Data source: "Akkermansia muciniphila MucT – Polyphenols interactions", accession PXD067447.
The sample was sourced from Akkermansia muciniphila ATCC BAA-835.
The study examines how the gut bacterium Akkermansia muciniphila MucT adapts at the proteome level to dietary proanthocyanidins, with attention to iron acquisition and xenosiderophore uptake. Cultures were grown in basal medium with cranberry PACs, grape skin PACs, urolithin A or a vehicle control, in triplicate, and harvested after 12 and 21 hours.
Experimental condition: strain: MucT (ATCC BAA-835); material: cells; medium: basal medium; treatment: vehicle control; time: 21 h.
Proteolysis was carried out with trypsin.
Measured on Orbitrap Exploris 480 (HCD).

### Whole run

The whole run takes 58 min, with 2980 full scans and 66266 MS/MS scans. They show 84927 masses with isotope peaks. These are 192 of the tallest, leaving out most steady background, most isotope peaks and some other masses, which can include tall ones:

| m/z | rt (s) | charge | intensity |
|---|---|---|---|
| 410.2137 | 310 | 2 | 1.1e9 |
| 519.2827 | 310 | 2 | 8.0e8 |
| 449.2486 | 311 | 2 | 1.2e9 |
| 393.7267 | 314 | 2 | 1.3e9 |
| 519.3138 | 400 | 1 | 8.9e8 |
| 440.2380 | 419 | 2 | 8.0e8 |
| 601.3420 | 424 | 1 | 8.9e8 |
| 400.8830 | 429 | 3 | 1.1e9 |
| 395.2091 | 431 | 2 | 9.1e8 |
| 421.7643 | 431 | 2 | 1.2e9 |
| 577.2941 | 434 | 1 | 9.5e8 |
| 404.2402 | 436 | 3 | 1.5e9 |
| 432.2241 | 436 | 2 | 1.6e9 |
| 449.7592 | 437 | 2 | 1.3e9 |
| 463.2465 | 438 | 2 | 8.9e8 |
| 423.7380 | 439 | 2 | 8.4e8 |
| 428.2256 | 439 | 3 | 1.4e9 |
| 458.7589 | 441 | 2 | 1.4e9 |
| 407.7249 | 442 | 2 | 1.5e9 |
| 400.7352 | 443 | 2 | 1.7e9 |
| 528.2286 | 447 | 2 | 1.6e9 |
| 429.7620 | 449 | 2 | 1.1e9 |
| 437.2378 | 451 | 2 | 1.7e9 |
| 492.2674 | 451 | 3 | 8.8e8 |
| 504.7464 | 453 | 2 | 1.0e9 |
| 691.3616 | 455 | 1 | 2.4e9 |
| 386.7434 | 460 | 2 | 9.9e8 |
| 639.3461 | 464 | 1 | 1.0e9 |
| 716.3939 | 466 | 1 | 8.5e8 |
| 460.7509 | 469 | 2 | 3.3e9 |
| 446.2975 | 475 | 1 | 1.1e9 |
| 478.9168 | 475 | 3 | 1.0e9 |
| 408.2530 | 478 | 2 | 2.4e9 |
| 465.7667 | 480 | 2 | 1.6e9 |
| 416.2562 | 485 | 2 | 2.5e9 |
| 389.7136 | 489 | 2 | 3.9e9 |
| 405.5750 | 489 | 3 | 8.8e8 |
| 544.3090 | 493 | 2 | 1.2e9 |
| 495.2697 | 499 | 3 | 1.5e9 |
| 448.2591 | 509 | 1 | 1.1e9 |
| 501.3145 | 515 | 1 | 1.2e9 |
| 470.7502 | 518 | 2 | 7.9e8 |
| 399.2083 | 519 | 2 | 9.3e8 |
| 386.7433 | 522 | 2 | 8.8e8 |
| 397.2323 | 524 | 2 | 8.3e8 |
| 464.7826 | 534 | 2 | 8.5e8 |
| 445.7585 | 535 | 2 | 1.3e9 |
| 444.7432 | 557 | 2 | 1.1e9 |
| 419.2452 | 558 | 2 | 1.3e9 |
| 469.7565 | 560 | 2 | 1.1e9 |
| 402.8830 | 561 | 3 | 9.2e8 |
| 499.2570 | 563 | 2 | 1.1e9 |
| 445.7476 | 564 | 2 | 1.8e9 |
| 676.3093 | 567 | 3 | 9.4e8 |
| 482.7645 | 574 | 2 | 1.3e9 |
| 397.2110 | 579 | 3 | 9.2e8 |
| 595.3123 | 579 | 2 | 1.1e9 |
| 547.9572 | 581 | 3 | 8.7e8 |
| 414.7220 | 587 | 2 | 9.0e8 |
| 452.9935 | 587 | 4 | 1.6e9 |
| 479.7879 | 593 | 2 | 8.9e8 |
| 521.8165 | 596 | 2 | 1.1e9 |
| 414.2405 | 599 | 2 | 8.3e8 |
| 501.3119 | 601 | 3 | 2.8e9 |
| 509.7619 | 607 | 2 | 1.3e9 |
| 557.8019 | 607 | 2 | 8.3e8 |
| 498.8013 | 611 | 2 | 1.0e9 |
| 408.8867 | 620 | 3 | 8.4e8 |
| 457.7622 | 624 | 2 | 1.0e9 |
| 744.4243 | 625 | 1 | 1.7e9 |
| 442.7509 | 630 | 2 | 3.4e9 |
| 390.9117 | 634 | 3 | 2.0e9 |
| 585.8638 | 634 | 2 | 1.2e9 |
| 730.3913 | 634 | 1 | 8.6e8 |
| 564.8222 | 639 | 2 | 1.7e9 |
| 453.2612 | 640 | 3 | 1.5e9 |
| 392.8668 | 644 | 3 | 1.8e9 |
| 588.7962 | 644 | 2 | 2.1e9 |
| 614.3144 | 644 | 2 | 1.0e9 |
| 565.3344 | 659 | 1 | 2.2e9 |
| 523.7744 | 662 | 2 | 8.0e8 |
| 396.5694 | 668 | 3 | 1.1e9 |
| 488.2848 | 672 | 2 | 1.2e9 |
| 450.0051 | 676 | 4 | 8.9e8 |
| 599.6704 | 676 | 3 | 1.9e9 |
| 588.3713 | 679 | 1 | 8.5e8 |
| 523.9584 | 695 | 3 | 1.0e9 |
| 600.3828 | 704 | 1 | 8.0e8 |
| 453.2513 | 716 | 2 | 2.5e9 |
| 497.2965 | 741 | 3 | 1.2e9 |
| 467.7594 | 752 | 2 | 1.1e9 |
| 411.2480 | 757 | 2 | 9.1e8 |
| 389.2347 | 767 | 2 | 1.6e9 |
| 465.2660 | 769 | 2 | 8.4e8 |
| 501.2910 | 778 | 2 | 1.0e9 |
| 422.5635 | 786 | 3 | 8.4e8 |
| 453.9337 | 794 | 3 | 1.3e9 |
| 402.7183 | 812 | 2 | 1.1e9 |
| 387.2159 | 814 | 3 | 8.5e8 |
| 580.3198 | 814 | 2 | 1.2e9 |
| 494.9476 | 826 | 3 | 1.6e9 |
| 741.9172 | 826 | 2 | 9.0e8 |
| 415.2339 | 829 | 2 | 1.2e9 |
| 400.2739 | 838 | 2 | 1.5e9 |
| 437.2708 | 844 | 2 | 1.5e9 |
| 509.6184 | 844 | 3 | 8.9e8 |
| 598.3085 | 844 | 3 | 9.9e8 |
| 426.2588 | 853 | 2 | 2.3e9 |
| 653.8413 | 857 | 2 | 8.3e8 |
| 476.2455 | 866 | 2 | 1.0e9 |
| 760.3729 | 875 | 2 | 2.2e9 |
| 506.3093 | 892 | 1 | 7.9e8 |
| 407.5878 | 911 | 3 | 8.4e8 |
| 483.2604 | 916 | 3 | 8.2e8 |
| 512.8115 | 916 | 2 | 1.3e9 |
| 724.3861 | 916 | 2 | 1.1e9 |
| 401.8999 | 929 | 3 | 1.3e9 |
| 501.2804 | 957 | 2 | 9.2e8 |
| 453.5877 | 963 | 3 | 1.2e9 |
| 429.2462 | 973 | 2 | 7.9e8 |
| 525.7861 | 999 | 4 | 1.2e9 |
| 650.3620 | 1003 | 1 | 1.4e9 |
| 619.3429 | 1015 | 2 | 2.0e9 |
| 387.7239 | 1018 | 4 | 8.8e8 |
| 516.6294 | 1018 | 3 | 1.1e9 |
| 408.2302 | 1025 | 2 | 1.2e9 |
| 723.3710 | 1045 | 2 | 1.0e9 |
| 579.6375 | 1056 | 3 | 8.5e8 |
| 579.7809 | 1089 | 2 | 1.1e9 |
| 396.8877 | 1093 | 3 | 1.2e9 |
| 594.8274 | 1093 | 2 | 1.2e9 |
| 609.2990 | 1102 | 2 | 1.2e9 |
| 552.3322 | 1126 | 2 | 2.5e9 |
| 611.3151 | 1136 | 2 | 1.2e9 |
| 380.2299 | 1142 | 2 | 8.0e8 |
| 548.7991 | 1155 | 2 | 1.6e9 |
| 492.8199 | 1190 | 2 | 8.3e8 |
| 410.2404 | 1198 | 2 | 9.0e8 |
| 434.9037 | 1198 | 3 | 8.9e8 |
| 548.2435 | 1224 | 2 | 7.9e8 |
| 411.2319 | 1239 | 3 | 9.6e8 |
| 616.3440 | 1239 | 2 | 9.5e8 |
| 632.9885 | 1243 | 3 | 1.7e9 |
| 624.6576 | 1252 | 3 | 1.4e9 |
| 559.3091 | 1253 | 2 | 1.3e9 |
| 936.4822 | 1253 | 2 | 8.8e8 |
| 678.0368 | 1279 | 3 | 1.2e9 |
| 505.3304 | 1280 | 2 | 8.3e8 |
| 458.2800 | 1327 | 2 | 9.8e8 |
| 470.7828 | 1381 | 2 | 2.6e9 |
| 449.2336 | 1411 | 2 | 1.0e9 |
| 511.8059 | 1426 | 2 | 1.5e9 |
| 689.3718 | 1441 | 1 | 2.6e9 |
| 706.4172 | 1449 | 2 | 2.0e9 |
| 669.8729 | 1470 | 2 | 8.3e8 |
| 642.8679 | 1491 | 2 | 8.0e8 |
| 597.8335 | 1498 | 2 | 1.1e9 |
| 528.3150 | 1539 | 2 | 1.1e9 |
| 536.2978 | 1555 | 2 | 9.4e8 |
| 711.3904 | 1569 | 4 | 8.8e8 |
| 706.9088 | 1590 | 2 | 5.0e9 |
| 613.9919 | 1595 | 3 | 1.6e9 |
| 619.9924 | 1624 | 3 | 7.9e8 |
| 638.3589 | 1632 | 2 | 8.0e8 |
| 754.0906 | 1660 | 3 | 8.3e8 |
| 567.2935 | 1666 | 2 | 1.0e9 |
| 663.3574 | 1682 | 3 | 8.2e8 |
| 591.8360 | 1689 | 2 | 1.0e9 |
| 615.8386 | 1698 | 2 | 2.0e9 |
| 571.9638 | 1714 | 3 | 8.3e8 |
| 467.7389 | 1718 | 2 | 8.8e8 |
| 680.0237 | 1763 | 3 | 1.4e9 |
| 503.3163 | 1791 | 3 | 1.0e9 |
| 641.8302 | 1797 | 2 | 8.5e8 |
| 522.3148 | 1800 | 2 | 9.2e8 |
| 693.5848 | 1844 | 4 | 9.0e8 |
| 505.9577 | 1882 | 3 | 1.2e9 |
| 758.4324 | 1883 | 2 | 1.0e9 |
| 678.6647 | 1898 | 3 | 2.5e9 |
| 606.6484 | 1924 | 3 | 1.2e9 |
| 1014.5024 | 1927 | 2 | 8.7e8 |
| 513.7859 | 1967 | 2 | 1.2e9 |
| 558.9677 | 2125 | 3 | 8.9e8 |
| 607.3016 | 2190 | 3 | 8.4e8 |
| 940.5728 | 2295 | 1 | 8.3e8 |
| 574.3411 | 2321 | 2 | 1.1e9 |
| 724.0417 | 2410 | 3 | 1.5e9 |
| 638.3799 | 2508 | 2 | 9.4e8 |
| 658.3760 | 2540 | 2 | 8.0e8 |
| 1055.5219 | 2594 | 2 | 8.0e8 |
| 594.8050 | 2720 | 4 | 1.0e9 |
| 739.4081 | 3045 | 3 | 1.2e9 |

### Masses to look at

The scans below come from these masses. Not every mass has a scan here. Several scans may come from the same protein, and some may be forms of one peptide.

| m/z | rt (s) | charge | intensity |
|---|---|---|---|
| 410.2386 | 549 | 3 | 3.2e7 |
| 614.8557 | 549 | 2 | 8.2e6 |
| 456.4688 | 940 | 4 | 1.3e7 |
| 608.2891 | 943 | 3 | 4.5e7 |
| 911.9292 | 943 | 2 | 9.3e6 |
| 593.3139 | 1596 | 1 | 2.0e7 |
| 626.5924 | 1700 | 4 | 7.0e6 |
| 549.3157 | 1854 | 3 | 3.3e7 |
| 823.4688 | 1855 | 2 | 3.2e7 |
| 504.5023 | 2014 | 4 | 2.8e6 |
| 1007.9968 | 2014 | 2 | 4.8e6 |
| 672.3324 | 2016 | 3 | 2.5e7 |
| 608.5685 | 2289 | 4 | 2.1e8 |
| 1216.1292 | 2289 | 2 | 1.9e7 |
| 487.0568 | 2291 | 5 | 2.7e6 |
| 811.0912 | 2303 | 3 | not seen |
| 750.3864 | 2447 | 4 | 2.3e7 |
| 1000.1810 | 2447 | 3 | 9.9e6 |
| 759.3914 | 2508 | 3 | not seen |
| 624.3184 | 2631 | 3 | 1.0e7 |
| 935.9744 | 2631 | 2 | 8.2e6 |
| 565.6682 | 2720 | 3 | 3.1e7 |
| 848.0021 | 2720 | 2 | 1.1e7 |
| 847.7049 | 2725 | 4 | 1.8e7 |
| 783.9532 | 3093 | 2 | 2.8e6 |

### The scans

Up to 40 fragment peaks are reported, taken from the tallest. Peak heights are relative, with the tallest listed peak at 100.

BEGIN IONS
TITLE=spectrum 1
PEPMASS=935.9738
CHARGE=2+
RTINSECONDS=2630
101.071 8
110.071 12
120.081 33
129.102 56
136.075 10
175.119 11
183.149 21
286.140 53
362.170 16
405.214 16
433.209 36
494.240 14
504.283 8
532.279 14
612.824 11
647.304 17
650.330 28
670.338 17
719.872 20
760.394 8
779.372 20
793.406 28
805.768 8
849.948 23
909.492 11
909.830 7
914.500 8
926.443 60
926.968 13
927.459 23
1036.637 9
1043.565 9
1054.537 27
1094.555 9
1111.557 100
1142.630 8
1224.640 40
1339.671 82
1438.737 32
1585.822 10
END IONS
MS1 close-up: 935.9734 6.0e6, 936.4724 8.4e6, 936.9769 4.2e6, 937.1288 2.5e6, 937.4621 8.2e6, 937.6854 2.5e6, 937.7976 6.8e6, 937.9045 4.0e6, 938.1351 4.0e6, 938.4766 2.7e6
Rank 1: GDIFVDLGKFEGVMTSR, probability 99%
Matched peaks:
120.081 imm F
175.119 y1
286.140 b3
362.170 internal FVD
405.214 a4
433.209 b4
494.240 y4
504.283 a5
532.279 b5
612.824 y11^2
647.304 b6
650.330 y6
670.338 y12^2
719.872 y13^2
760.394 b7
779.372 y7
793.406 y14^2
849.948 y15^2
926.443 y8
926.968 precursor-18^2
927.459 precursor-17^2
1054.537 y9
1111.557 y10
1224.640 y11
1339.671 y12
1438.737 y13

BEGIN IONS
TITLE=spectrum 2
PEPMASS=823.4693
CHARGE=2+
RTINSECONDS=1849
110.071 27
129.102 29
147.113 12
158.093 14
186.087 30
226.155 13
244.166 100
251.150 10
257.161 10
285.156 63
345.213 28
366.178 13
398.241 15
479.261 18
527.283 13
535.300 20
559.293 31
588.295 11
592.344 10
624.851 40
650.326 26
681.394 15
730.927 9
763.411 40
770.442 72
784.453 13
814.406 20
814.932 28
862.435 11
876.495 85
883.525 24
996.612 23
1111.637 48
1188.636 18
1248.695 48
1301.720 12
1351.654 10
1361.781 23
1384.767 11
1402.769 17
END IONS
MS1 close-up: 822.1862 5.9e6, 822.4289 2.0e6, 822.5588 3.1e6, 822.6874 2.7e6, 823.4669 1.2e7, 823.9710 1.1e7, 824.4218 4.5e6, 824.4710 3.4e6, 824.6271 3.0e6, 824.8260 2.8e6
Rank 1: NAVLHDLLPTNITPK, probability 99%
Matched peaks:
110.071 imm H
129.102 y1-18
147.113 y1
158.093 a2
186.087 b2
226.155 y2-18
244.166 y2
251.150 internal LH
257.161 a3
285.156 b3
345.213 y3
366.178 internal LHD
398.241 b4
479.261 internal LHDL
527.283 internal PTNIT
535.300 b5
624.851 y11^2
650.326 b6
681.394 y12^2
730.927 y13^2
763.411 b7
770.442 y7
876.495 b8
883.525 y8
996.612 y9
1111.637 y10
1188.636 b11
1248.695 y11
1301.720 b12
1361.781 y12
1384.767 b13-18
1402.769 b13

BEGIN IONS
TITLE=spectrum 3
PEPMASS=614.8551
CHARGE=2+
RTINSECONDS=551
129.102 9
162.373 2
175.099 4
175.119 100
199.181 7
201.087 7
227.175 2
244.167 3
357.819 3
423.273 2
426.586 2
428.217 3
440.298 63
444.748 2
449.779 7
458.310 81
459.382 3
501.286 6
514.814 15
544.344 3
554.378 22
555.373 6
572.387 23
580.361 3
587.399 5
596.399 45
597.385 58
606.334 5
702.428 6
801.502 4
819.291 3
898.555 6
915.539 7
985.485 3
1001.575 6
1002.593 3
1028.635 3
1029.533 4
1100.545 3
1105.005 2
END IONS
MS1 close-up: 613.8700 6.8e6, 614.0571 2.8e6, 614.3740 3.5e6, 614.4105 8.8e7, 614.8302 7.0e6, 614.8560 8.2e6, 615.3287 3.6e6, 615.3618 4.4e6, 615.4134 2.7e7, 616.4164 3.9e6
Rank 1: AEINVDKGKVR, probability 99%
Matched peaks:
175.119 y1
201.087 b2
428.217 b4
514.814 y9^2
587.399 y5
606.334 precursor-17^2
702.428 y6
801.502 y7
915.539 y8
1028.635 y9

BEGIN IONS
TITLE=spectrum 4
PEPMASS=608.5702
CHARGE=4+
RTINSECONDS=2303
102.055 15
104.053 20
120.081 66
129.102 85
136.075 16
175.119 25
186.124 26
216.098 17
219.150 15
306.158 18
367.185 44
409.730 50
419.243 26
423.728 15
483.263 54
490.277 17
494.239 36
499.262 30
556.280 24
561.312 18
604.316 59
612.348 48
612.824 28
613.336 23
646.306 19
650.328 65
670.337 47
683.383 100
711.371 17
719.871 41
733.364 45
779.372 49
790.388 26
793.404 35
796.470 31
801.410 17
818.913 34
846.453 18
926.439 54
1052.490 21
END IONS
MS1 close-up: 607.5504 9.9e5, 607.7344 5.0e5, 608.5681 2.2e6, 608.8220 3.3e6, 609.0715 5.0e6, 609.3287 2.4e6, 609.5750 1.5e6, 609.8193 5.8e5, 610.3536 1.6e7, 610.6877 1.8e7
Compared with scan 1, this peptide measures about 560.32 Da heavier. Recurring here: scan 1's y4, y6, y7, y8, y11^2, y12^2, y13^2 and y14^2. Moved by the same mass: scan 1's b3 to 846.453 (b7 here).
Rank 1: RFEKGDIFVDLGKFEGVMTSR, probability 99%
Matched peaks:
102.055 imm E
104.053 imm M
120.081 imm F
175.119 y1
186.124 internal KG
367.185 b6^2
423.728 b7^2
494.239 y4
556.280 y10^2
561.312 b4
612.824 y11^2
650.328 y6
670.337 y12^2
719.871 y13^2
733.364 b6
779.372 y7
793.404 y14^2
846.453 b7
926.439 y8

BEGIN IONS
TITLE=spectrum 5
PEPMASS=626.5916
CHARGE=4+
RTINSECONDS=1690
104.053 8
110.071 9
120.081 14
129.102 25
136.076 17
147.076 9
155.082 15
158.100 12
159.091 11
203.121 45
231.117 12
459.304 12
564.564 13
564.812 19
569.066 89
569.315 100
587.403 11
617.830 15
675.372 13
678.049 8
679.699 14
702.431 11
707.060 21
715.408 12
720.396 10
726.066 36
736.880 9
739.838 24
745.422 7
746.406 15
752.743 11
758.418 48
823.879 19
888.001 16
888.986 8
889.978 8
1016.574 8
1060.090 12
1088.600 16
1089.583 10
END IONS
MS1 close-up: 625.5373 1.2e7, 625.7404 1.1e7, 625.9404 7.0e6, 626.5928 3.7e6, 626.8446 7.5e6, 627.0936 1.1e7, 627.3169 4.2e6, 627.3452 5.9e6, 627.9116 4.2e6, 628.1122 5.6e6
Rank 1: MVPGSGSINYLRAEINVDKGKVR, probability 90%
Matched peaks:
104.053 imm M
136.076 imm Y
203.121 a2
231.117 b2
459.304 y4
569.066 y21^4
569.315 y21^4+i
587.403 y5
678.049 y18^3
702.431 y6
707.060 y19^3
726.066 y20^3
758.418 y21^3
888.001 y15^2
1016.574 y18^2
1060.090 y19^2
1088.600 y20^2

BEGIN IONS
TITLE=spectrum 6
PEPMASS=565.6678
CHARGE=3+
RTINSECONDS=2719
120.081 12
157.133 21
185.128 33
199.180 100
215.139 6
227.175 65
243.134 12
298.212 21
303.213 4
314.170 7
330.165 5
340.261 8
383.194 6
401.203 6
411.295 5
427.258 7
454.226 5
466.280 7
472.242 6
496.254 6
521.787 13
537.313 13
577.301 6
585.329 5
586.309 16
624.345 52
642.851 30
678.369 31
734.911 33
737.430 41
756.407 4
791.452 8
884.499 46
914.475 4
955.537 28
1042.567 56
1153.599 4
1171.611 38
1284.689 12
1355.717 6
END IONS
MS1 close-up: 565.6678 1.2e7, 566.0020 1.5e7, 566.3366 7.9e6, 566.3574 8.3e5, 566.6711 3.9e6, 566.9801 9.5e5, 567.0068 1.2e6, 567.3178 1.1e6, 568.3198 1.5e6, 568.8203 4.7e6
Rank 1: ILLALESAFLSAYRK, probability 99%
Matched peaks:
120.081 imm F
157.133 internal LA-28
185.128 internal LA
199.180 a2
215.139 internal LE-28
227.175 b2
243.134 internal LE
298.212 internal LLA
303.213 y2
314.170 internal ALE
330.165 internal LES
340.261 b3
401.203 internal ALES
411.295 b4
466.280 y3
521.787 y9^2
537.313 y4
577.301 y10-18^2
586.309 y10^2
624.345 y5
642.851 y11^2
678.369 y12^2
734.911 y13^2
737.430 y6
791.452 y14^2
884.499 y7
955.537 y8
1042.567 y9
1153.599 y10-18
1171.611 y10
1284.689 y11

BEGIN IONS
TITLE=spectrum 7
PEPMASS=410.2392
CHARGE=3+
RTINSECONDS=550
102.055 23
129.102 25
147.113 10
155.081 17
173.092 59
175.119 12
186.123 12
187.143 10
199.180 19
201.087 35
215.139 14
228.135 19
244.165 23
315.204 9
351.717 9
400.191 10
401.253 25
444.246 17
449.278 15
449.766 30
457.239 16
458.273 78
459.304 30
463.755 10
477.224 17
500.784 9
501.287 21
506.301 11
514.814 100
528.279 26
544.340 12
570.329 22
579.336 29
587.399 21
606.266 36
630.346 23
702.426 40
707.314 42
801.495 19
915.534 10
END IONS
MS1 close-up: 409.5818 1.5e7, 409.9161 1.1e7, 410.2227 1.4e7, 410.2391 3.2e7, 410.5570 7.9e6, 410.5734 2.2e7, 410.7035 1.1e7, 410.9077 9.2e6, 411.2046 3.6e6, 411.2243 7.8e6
The same neutral mass as scan 3, in a different charge state and at about the same time. Shared peaks include that scan's b2, y1, y5, y6, y7, y8 and y9^2.
Rank 1: AEINVDKGKVR, probability 99%
Matched peaks:
102.055 imm E
173.092 a2
175.119 y1
186.123 internal KG
201.087 b2
228.135 internal IN
351.717 y6^2
401.253 y7^2
458.273 y8^2
459.304 y4
506.301 y9-17^2
514.814 y9^2
570.329 y10-18^2
579.336 y10^2
587.399 y5
702.426 y6
801.495 y7
915.534 y8
Probably co-isolated: KAAADAASVEAPK (3+), giving y1 147.113, y2 244.165, y3 315.204, y4 444.246, b5 457.239, b6 528.279, y6 630.346

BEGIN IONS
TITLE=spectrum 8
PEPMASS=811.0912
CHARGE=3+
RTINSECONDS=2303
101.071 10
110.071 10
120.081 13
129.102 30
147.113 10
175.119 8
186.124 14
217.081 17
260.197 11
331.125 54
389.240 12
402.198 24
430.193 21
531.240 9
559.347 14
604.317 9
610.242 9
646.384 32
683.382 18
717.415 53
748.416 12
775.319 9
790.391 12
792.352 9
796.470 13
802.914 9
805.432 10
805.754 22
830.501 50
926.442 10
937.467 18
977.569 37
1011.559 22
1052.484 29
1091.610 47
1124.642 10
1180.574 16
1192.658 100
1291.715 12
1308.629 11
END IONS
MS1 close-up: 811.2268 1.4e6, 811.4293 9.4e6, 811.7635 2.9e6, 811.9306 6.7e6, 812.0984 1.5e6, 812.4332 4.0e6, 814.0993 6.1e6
Rank 1: RFEKGDIFVDLGKFEGVMTSR, probability 60%
Matched peaks:
120.081 imm F
175.119 y1
604.317 b10^2
926.442 y8
Probably co-isolated: TDNVTNFLASGIEIK (2+), giving y1 147.113, b2 217.081, y2 260.197, b3 331.125, y3 389.240, b4 430.193, b5 531.240, y5 559.347, y7 717.415, b7 792.352, y8 830.501, y9 977.569, y10 1091.610, y11 1192.658

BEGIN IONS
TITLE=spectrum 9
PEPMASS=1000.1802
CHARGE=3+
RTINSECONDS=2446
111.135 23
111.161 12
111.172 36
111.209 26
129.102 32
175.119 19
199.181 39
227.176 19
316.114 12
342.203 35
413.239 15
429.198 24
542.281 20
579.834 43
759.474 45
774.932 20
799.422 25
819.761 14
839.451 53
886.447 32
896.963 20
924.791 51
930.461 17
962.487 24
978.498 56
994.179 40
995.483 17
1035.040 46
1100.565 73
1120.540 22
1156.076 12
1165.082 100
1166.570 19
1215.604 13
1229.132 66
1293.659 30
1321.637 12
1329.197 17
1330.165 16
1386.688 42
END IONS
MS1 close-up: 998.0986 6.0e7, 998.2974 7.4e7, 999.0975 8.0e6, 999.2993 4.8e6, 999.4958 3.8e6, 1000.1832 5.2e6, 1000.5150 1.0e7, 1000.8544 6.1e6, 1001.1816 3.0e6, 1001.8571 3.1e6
Rank 1: LLDAEKEMLYDEFKDRAGDLVTGTIR, probability 99%
Matched peaks:
175.119 y1
199.181 a2
227.176 b2
316.114 internal DAE
342.203 b3
413.239 b4
429.198 internal LDAE
542.281 b5
579.834 y11^2
759.474 y7
774.932 y14^2
799.422 b7
839.451 y15^2
886.447 y23^3
896.963 y16^2
924.791 y24^3
930.461 b8
962.487 y25^3
978.498 y17^2
994.179 precursor-18^3
1035.040 y18^2
1100.565 y19^2
1120.540 b19^2
1156.076 y20-18^2
1165.082 y20^2
1229.132 y21^2
1293.659 y22^2
1321.637 b11
1386.688 y24^2

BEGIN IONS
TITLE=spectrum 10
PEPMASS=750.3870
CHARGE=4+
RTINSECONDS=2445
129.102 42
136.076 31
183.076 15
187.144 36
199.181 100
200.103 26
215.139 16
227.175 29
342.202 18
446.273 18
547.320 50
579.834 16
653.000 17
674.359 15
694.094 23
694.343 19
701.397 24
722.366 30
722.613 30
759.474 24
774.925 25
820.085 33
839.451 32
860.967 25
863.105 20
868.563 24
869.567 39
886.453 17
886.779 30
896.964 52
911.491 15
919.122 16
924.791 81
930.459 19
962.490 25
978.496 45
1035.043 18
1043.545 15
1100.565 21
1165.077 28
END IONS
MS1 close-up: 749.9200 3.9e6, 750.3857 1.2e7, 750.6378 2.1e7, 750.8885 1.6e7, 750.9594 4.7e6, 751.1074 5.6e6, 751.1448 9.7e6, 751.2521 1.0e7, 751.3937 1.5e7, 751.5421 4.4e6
The same neutral mass as scan 9, at another charge and at about the same time. Shared peaks include scan 9's y16^2, y17^2, y18^2, y19^2, y20^2, y23^3, y24^3 and y25^3.
Rank 1: LLDAEKEMLYDEFKDRAGDLVTGTIR, probability 99%
Matched peaks:
136.076 imm Y
187.144 internal TI-28
199.181 a2
215.139 internal TI
227.175 b2
342.202 b3
446.273 y4
547.320 y5
579.834 y11^2
701.397 y13^2
759.474 y7
774.925 y14^2
839.451 y15^2
886.453 y23^3
896.964 y16^2
924.791 y24^3
930.459 b8
962.490 y25^3
978.496 y17^2
1035.043 y18^2
1043.545 b9
1100.565 y19^2
1165.077 y20^2

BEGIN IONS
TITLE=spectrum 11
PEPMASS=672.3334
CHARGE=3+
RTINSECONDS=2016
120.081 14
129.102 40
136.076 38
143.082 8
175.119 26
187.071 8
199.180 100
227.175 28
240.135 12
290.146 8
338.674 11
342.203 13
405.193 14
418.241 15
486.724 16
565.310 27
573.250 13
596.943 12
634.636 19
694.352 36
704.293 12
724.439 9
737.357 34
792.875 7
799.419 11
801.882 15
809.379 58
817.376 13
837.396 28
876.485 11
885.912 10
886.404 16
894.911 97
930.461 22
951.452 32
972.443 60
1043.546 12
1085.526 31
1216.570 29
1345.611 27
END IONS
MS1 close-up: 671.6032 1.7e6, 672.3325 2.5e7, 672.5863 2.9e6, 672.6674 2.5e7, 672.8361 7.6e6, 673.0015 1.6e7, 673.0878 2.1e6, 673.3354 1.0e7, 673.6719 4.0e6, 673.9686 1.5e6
Relative to scan 9, the neutral mass is about 983.54 Da lighter. Shared peaks include that scan's b2, b3, b7, b8 and y1. Shifted by that mass, divided by the ion's charge: that scan's y16^2 to 405.193 (y6^2 here), y17^2 to 486.724 (y7^2 here), y21^2 to 737.357 (y11^2 here), y22^2 to 801.882 (y12^2 here), y24^2 to 894.911 (y14^2 here).
Rank 1: LLDAEKEMLYDEFKDR, probability 99%
Matched peaks:
120.081 imm F
136.076 imm Y
175.119 y1
187.071 internal DA
199.180 a2
227.175 b2
290.146 y2
338.674 y5-18^2
342.203 b3
405.193 y6^2
418.241 y3
486.724 y7^2
565.310 y4
596.943 y14^3
634.636 y15^3
694.352 y5
737.357 y11^2
792.875 y12-18^2
799.419 b7
801.882 y12^2
809.379 y6
837.396 y13^2
885.912 y14-18^2
886.404 y14-17^2
894.911 y14^2
930.461 b8
951.452 y15^2
972.443 y7
1043.546 b9
1085.526 y8
1216.570 y9
1345.611 y10

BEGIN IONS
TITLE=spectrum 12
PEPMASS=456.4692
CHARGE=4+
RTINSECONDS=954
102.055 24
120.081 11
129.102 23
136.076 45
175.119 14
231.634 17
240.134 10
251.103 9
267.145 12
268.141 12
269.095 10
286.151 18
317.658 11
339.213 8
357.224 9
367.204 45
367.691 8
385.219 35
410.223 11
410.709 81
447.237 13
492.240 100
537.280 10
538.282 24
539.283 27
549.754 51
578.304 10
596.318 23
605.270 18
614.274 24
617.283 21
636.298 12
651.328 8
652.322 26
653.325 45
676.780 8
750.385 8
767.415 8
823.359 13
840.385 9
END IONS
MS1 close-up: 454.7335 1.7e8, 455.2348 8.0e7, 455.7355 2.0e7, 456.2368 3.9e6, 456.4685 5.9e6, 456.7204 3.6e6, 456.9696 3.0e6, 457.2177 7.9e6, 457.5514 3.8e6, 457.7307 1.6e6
Rank 1: ERVPNEDYSVGDRMR, probability 99%
Matched peaks:
102.055 a1
136.076 imm Y
175.119 y1
231.634 y3^2
251.103 internal YS
268.141 b2-18
286.151 b2
317.658 y5^2
357.224 a3
385.219 b3
410.709 y7^2
492.240 y8^2
549.754 y9^2
578.304 b5-18
596.318 b5
605.270 y10-18^2
614.274 y10^2
617.283 y5-17
823.359 b7-17
840.385 b7

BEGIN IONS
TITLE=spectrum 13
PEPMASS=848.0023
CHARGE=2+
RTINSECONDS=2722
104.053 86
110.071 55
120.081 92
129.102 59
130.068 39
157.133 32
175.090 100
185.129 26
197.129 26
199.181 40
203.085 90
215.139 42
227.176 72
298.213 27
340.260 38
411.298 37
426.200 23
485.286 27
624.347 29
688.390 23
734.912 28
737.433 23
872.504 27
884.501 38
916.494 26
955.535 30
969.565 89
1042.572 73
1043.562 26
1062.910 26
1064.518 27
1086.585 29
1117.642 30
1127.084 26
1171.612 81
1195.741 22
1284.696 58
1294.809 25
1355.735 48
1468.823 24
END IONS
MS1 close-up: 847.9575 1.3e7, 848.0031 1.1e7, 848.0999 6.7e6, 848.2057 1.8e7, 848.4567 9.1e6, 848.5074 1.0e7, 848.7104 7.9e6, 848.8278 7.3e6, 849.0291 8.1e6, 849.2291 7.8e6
Same neutral mass as scan 6, at another charge and at about the same time. The peaks in common include scan 6's y5, y6, y7, y8, y9, y10, y11 and y13^2.
Rank 1: ILLALESAFLSAYRK, probability 90%
Matched peaks:
120.081 imm F
129.102 y1-18
157.133 internal LA-28
185.129 internal LA
199.181 a2
227.176 b2
298.213 internal LLA
340.260 b3
411.298 b4
624.347 y5
734.912 y13^2
737.433 y6
884.501 y7
955.535 y8
1042.572 y9
1171.612 y10
1284.696 y11
1355.735 y12
1468.823 y13

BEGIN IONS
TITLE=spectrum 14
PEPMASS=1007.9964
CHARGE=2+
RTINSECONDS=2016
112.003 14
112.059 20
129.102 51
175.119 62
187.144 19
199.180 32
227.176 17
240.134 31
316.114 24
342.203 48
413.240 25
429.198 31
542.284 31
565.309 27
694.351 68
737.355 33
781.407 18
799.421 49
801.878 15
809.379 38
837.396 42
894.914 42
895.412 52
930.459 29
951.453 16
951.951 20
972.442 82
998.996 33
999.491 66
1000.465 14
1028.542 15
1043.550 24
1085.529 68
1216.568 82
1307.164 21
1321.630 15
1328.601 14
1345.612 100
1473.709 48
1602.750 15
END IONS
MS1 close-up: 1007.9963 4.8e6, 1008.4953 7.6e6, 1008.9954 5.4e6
Same neutral mass as scan 11, in a different charge state and at about the same time. Shared peaks include scan 11's y8, y9, y10, y11^2, y12^2, y13^2, y14^2 and y15^2.
Rank 1: LLDAEKEMLYDEFKDR, probability 99%
Matched peaks:
175.119 y1
199.180 a2
227.176 b2
316.114 internal DAE
342.203 b3
413.240 b4
429.198 internal LDAE
542.284 b5
565.309 y4
694.351 y5
737.355 y11^2
781.407 b7-18
799.421 b7
801.878 y12^2
809.379 y6
837.396 y13^2
894.914 y14^2
895.412 y14^2+i
930.459 b8
951.453 y15^2
951.951 y15^2+i
972.442 y7
998.996 precursor-18^2
999.491 precursor-18^2+i
1043.550 b9
1085.529 y8
1216.568 y9
1321.630 b11
1345.612 y10
1473.709 y11
1602.750 y12

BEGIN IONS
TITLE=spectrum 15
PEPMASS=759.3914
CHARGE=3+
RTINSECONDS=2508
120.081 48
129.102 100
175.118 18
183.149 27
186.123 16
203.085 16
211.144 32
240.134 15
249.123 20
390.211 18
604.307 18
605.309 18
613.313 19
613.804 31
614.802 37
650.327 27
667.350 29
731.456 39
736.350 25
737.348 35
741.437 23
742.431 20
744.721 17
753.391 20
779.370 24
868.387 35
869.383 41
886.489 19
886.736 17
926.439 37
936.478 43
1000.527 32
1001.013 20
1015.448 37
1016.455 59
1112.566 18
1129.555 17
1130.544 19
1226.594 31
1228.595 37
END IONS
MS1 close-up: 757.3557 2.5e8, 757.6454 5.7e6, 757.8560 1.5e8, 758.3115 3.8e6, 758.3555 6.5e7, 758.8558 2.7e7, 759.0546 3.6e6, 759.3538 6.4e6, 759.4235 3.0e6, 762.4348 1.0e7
Rank 1: FEKGDIFVDLGKFEGVMTSR picked at isotope +1, probability 90%
Matched peaks:
120.081 imm F
175.118 y1
249.123 a2
604.307 y11-17^2
650.327 y6
779.370 y7
926.439 y8
936.478 b8

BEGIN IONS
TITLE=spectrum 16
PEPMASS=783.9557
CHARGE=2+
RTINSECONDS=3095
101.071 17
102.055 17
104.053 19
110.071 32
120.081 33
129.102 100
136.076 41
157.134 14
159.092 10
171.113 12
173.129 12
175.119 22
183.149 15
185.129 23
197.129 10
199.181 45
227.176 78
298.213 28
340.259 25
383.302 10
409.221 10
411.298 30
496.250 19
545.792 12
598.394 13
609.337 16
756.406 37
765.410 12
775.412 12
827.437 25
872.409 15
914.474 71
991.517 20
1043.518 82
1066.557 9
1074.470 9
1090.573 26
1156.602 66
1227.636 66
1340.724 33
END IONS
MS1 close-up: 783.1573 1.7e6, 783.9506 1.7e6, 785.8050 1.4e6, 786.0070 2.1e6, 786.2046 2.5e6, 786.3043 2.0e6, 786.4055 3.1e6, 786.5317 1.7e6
Against scan 6, this peptide measures about 128.08 Da lighter. Recurring here: scan 6's b2, b3 and b4. Shifted by that mass: scan 6's y4 to 409.221 (y3 here), y5 to 496.250 (y4 here), y6 to 609.337 (y5 here), y7 to 756.406 (y6 here), y8 to 827.437 (y7 here).
Rank 1: ILLALESAFLSAYR, probability 90%
Matched peaks:
102.055 imm E
120.081 imm F
136.076 imm Y
157.134 internal LA-28
175.119 y1
185.129 internal LA
199.181 a2
227.176 b2
298.213 internal LLA
340.259 b3
383.302 a4
409.221 y3
411.298 b4
496.250 y4
609.337 y5
756.406 y6
827.437 y7
914.474 y8
1043.518 y9
1156.602 y10
1227.636 y11
1340.724 y12

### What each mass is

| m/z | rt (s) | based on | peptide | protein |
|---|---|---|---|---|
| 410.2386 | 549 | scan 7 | AEINVDKGKVR | nusA |
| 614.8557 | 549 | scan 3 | AEINVDKGKVR | nusA |
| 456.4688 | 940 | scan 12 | ERVPNEDYSVGDRMR | nusA |
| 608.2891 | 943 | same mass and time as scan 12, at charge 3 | ERVPNEDYSVGDRMR | nusA |
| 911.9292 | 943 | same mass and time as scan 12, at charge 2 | ERVPNEDYSVGDRMR | nusA |
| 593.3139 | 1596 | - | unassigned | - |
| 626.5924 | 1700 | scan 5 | MVPGSGSINYLRAEINVDKGKVR | nusA |
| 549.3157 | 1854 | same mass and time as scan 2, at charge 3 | NAVLHDLLPTNITPK | nusA |
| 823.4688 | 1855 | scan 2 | NAVLHDLLPTNITPK | nusA |
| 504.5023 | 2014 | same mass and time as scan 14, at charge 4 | LLDAEKEMLYDEFKDR | nusA |
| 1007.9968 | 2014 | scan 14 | LLDAEKEMLYDEFKDR | nusA |
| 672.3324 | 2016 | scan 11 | LLDAEKEMLYDEFKDR | nusA |
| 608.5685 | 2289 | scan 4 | RFEKGDIFVDLGKFEGVMTSR | nusA |
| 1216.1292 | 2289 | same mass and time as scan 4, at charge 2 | RFEKGDIFVDLGKFEGVMTSR | nusA |
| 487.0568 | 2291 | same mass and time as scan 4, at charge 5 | RFEKGDIFVDLGKFEGVMTSR | nusA |
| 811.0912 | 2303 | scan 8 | RFEKGDIFVDLGKFEGVMTSR (uncertain) | nusA, if the peptide is right |
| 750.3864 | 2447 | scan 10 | LLDAEKEMLYDEFKDRAGDLVTGTIR | nusA |
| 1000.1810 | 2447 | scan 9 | LLDAEKEMLYDEFKDRAGDLVTGTIR | nusA |
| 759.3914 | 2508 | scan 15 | FEKGDIFVDLGKFEGVMTSR picked at isotope +1 | nusA |
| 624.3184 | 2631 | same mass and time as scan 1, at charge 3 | GDIFVDLGKFEGVMTSR | nusA |
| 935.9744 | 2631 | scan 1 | GDIFVDLGKFEGVMTSR | nusA |
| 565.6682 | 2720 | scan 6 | ILLALESAFLSAYRK | nusA |
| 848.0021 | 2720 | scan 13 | ILLALESAFLSAYRK | nusA |
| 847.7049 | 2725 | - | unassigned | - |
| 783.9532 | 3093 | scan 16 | ILLALESAFLSAYR | nusA |

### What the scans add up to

- Scans 1, 2, 3, 4, 5, 6, 7, 9, 10, 11, 12, 13, 14, 15 and 16: 11 peptides of Transcription termination/antitermination protein NusA (nusA, B2UQQ4). These scans cover residues 23-60, 91-105 and 123-184 of its 431 residues. Scan 8 may belong here too.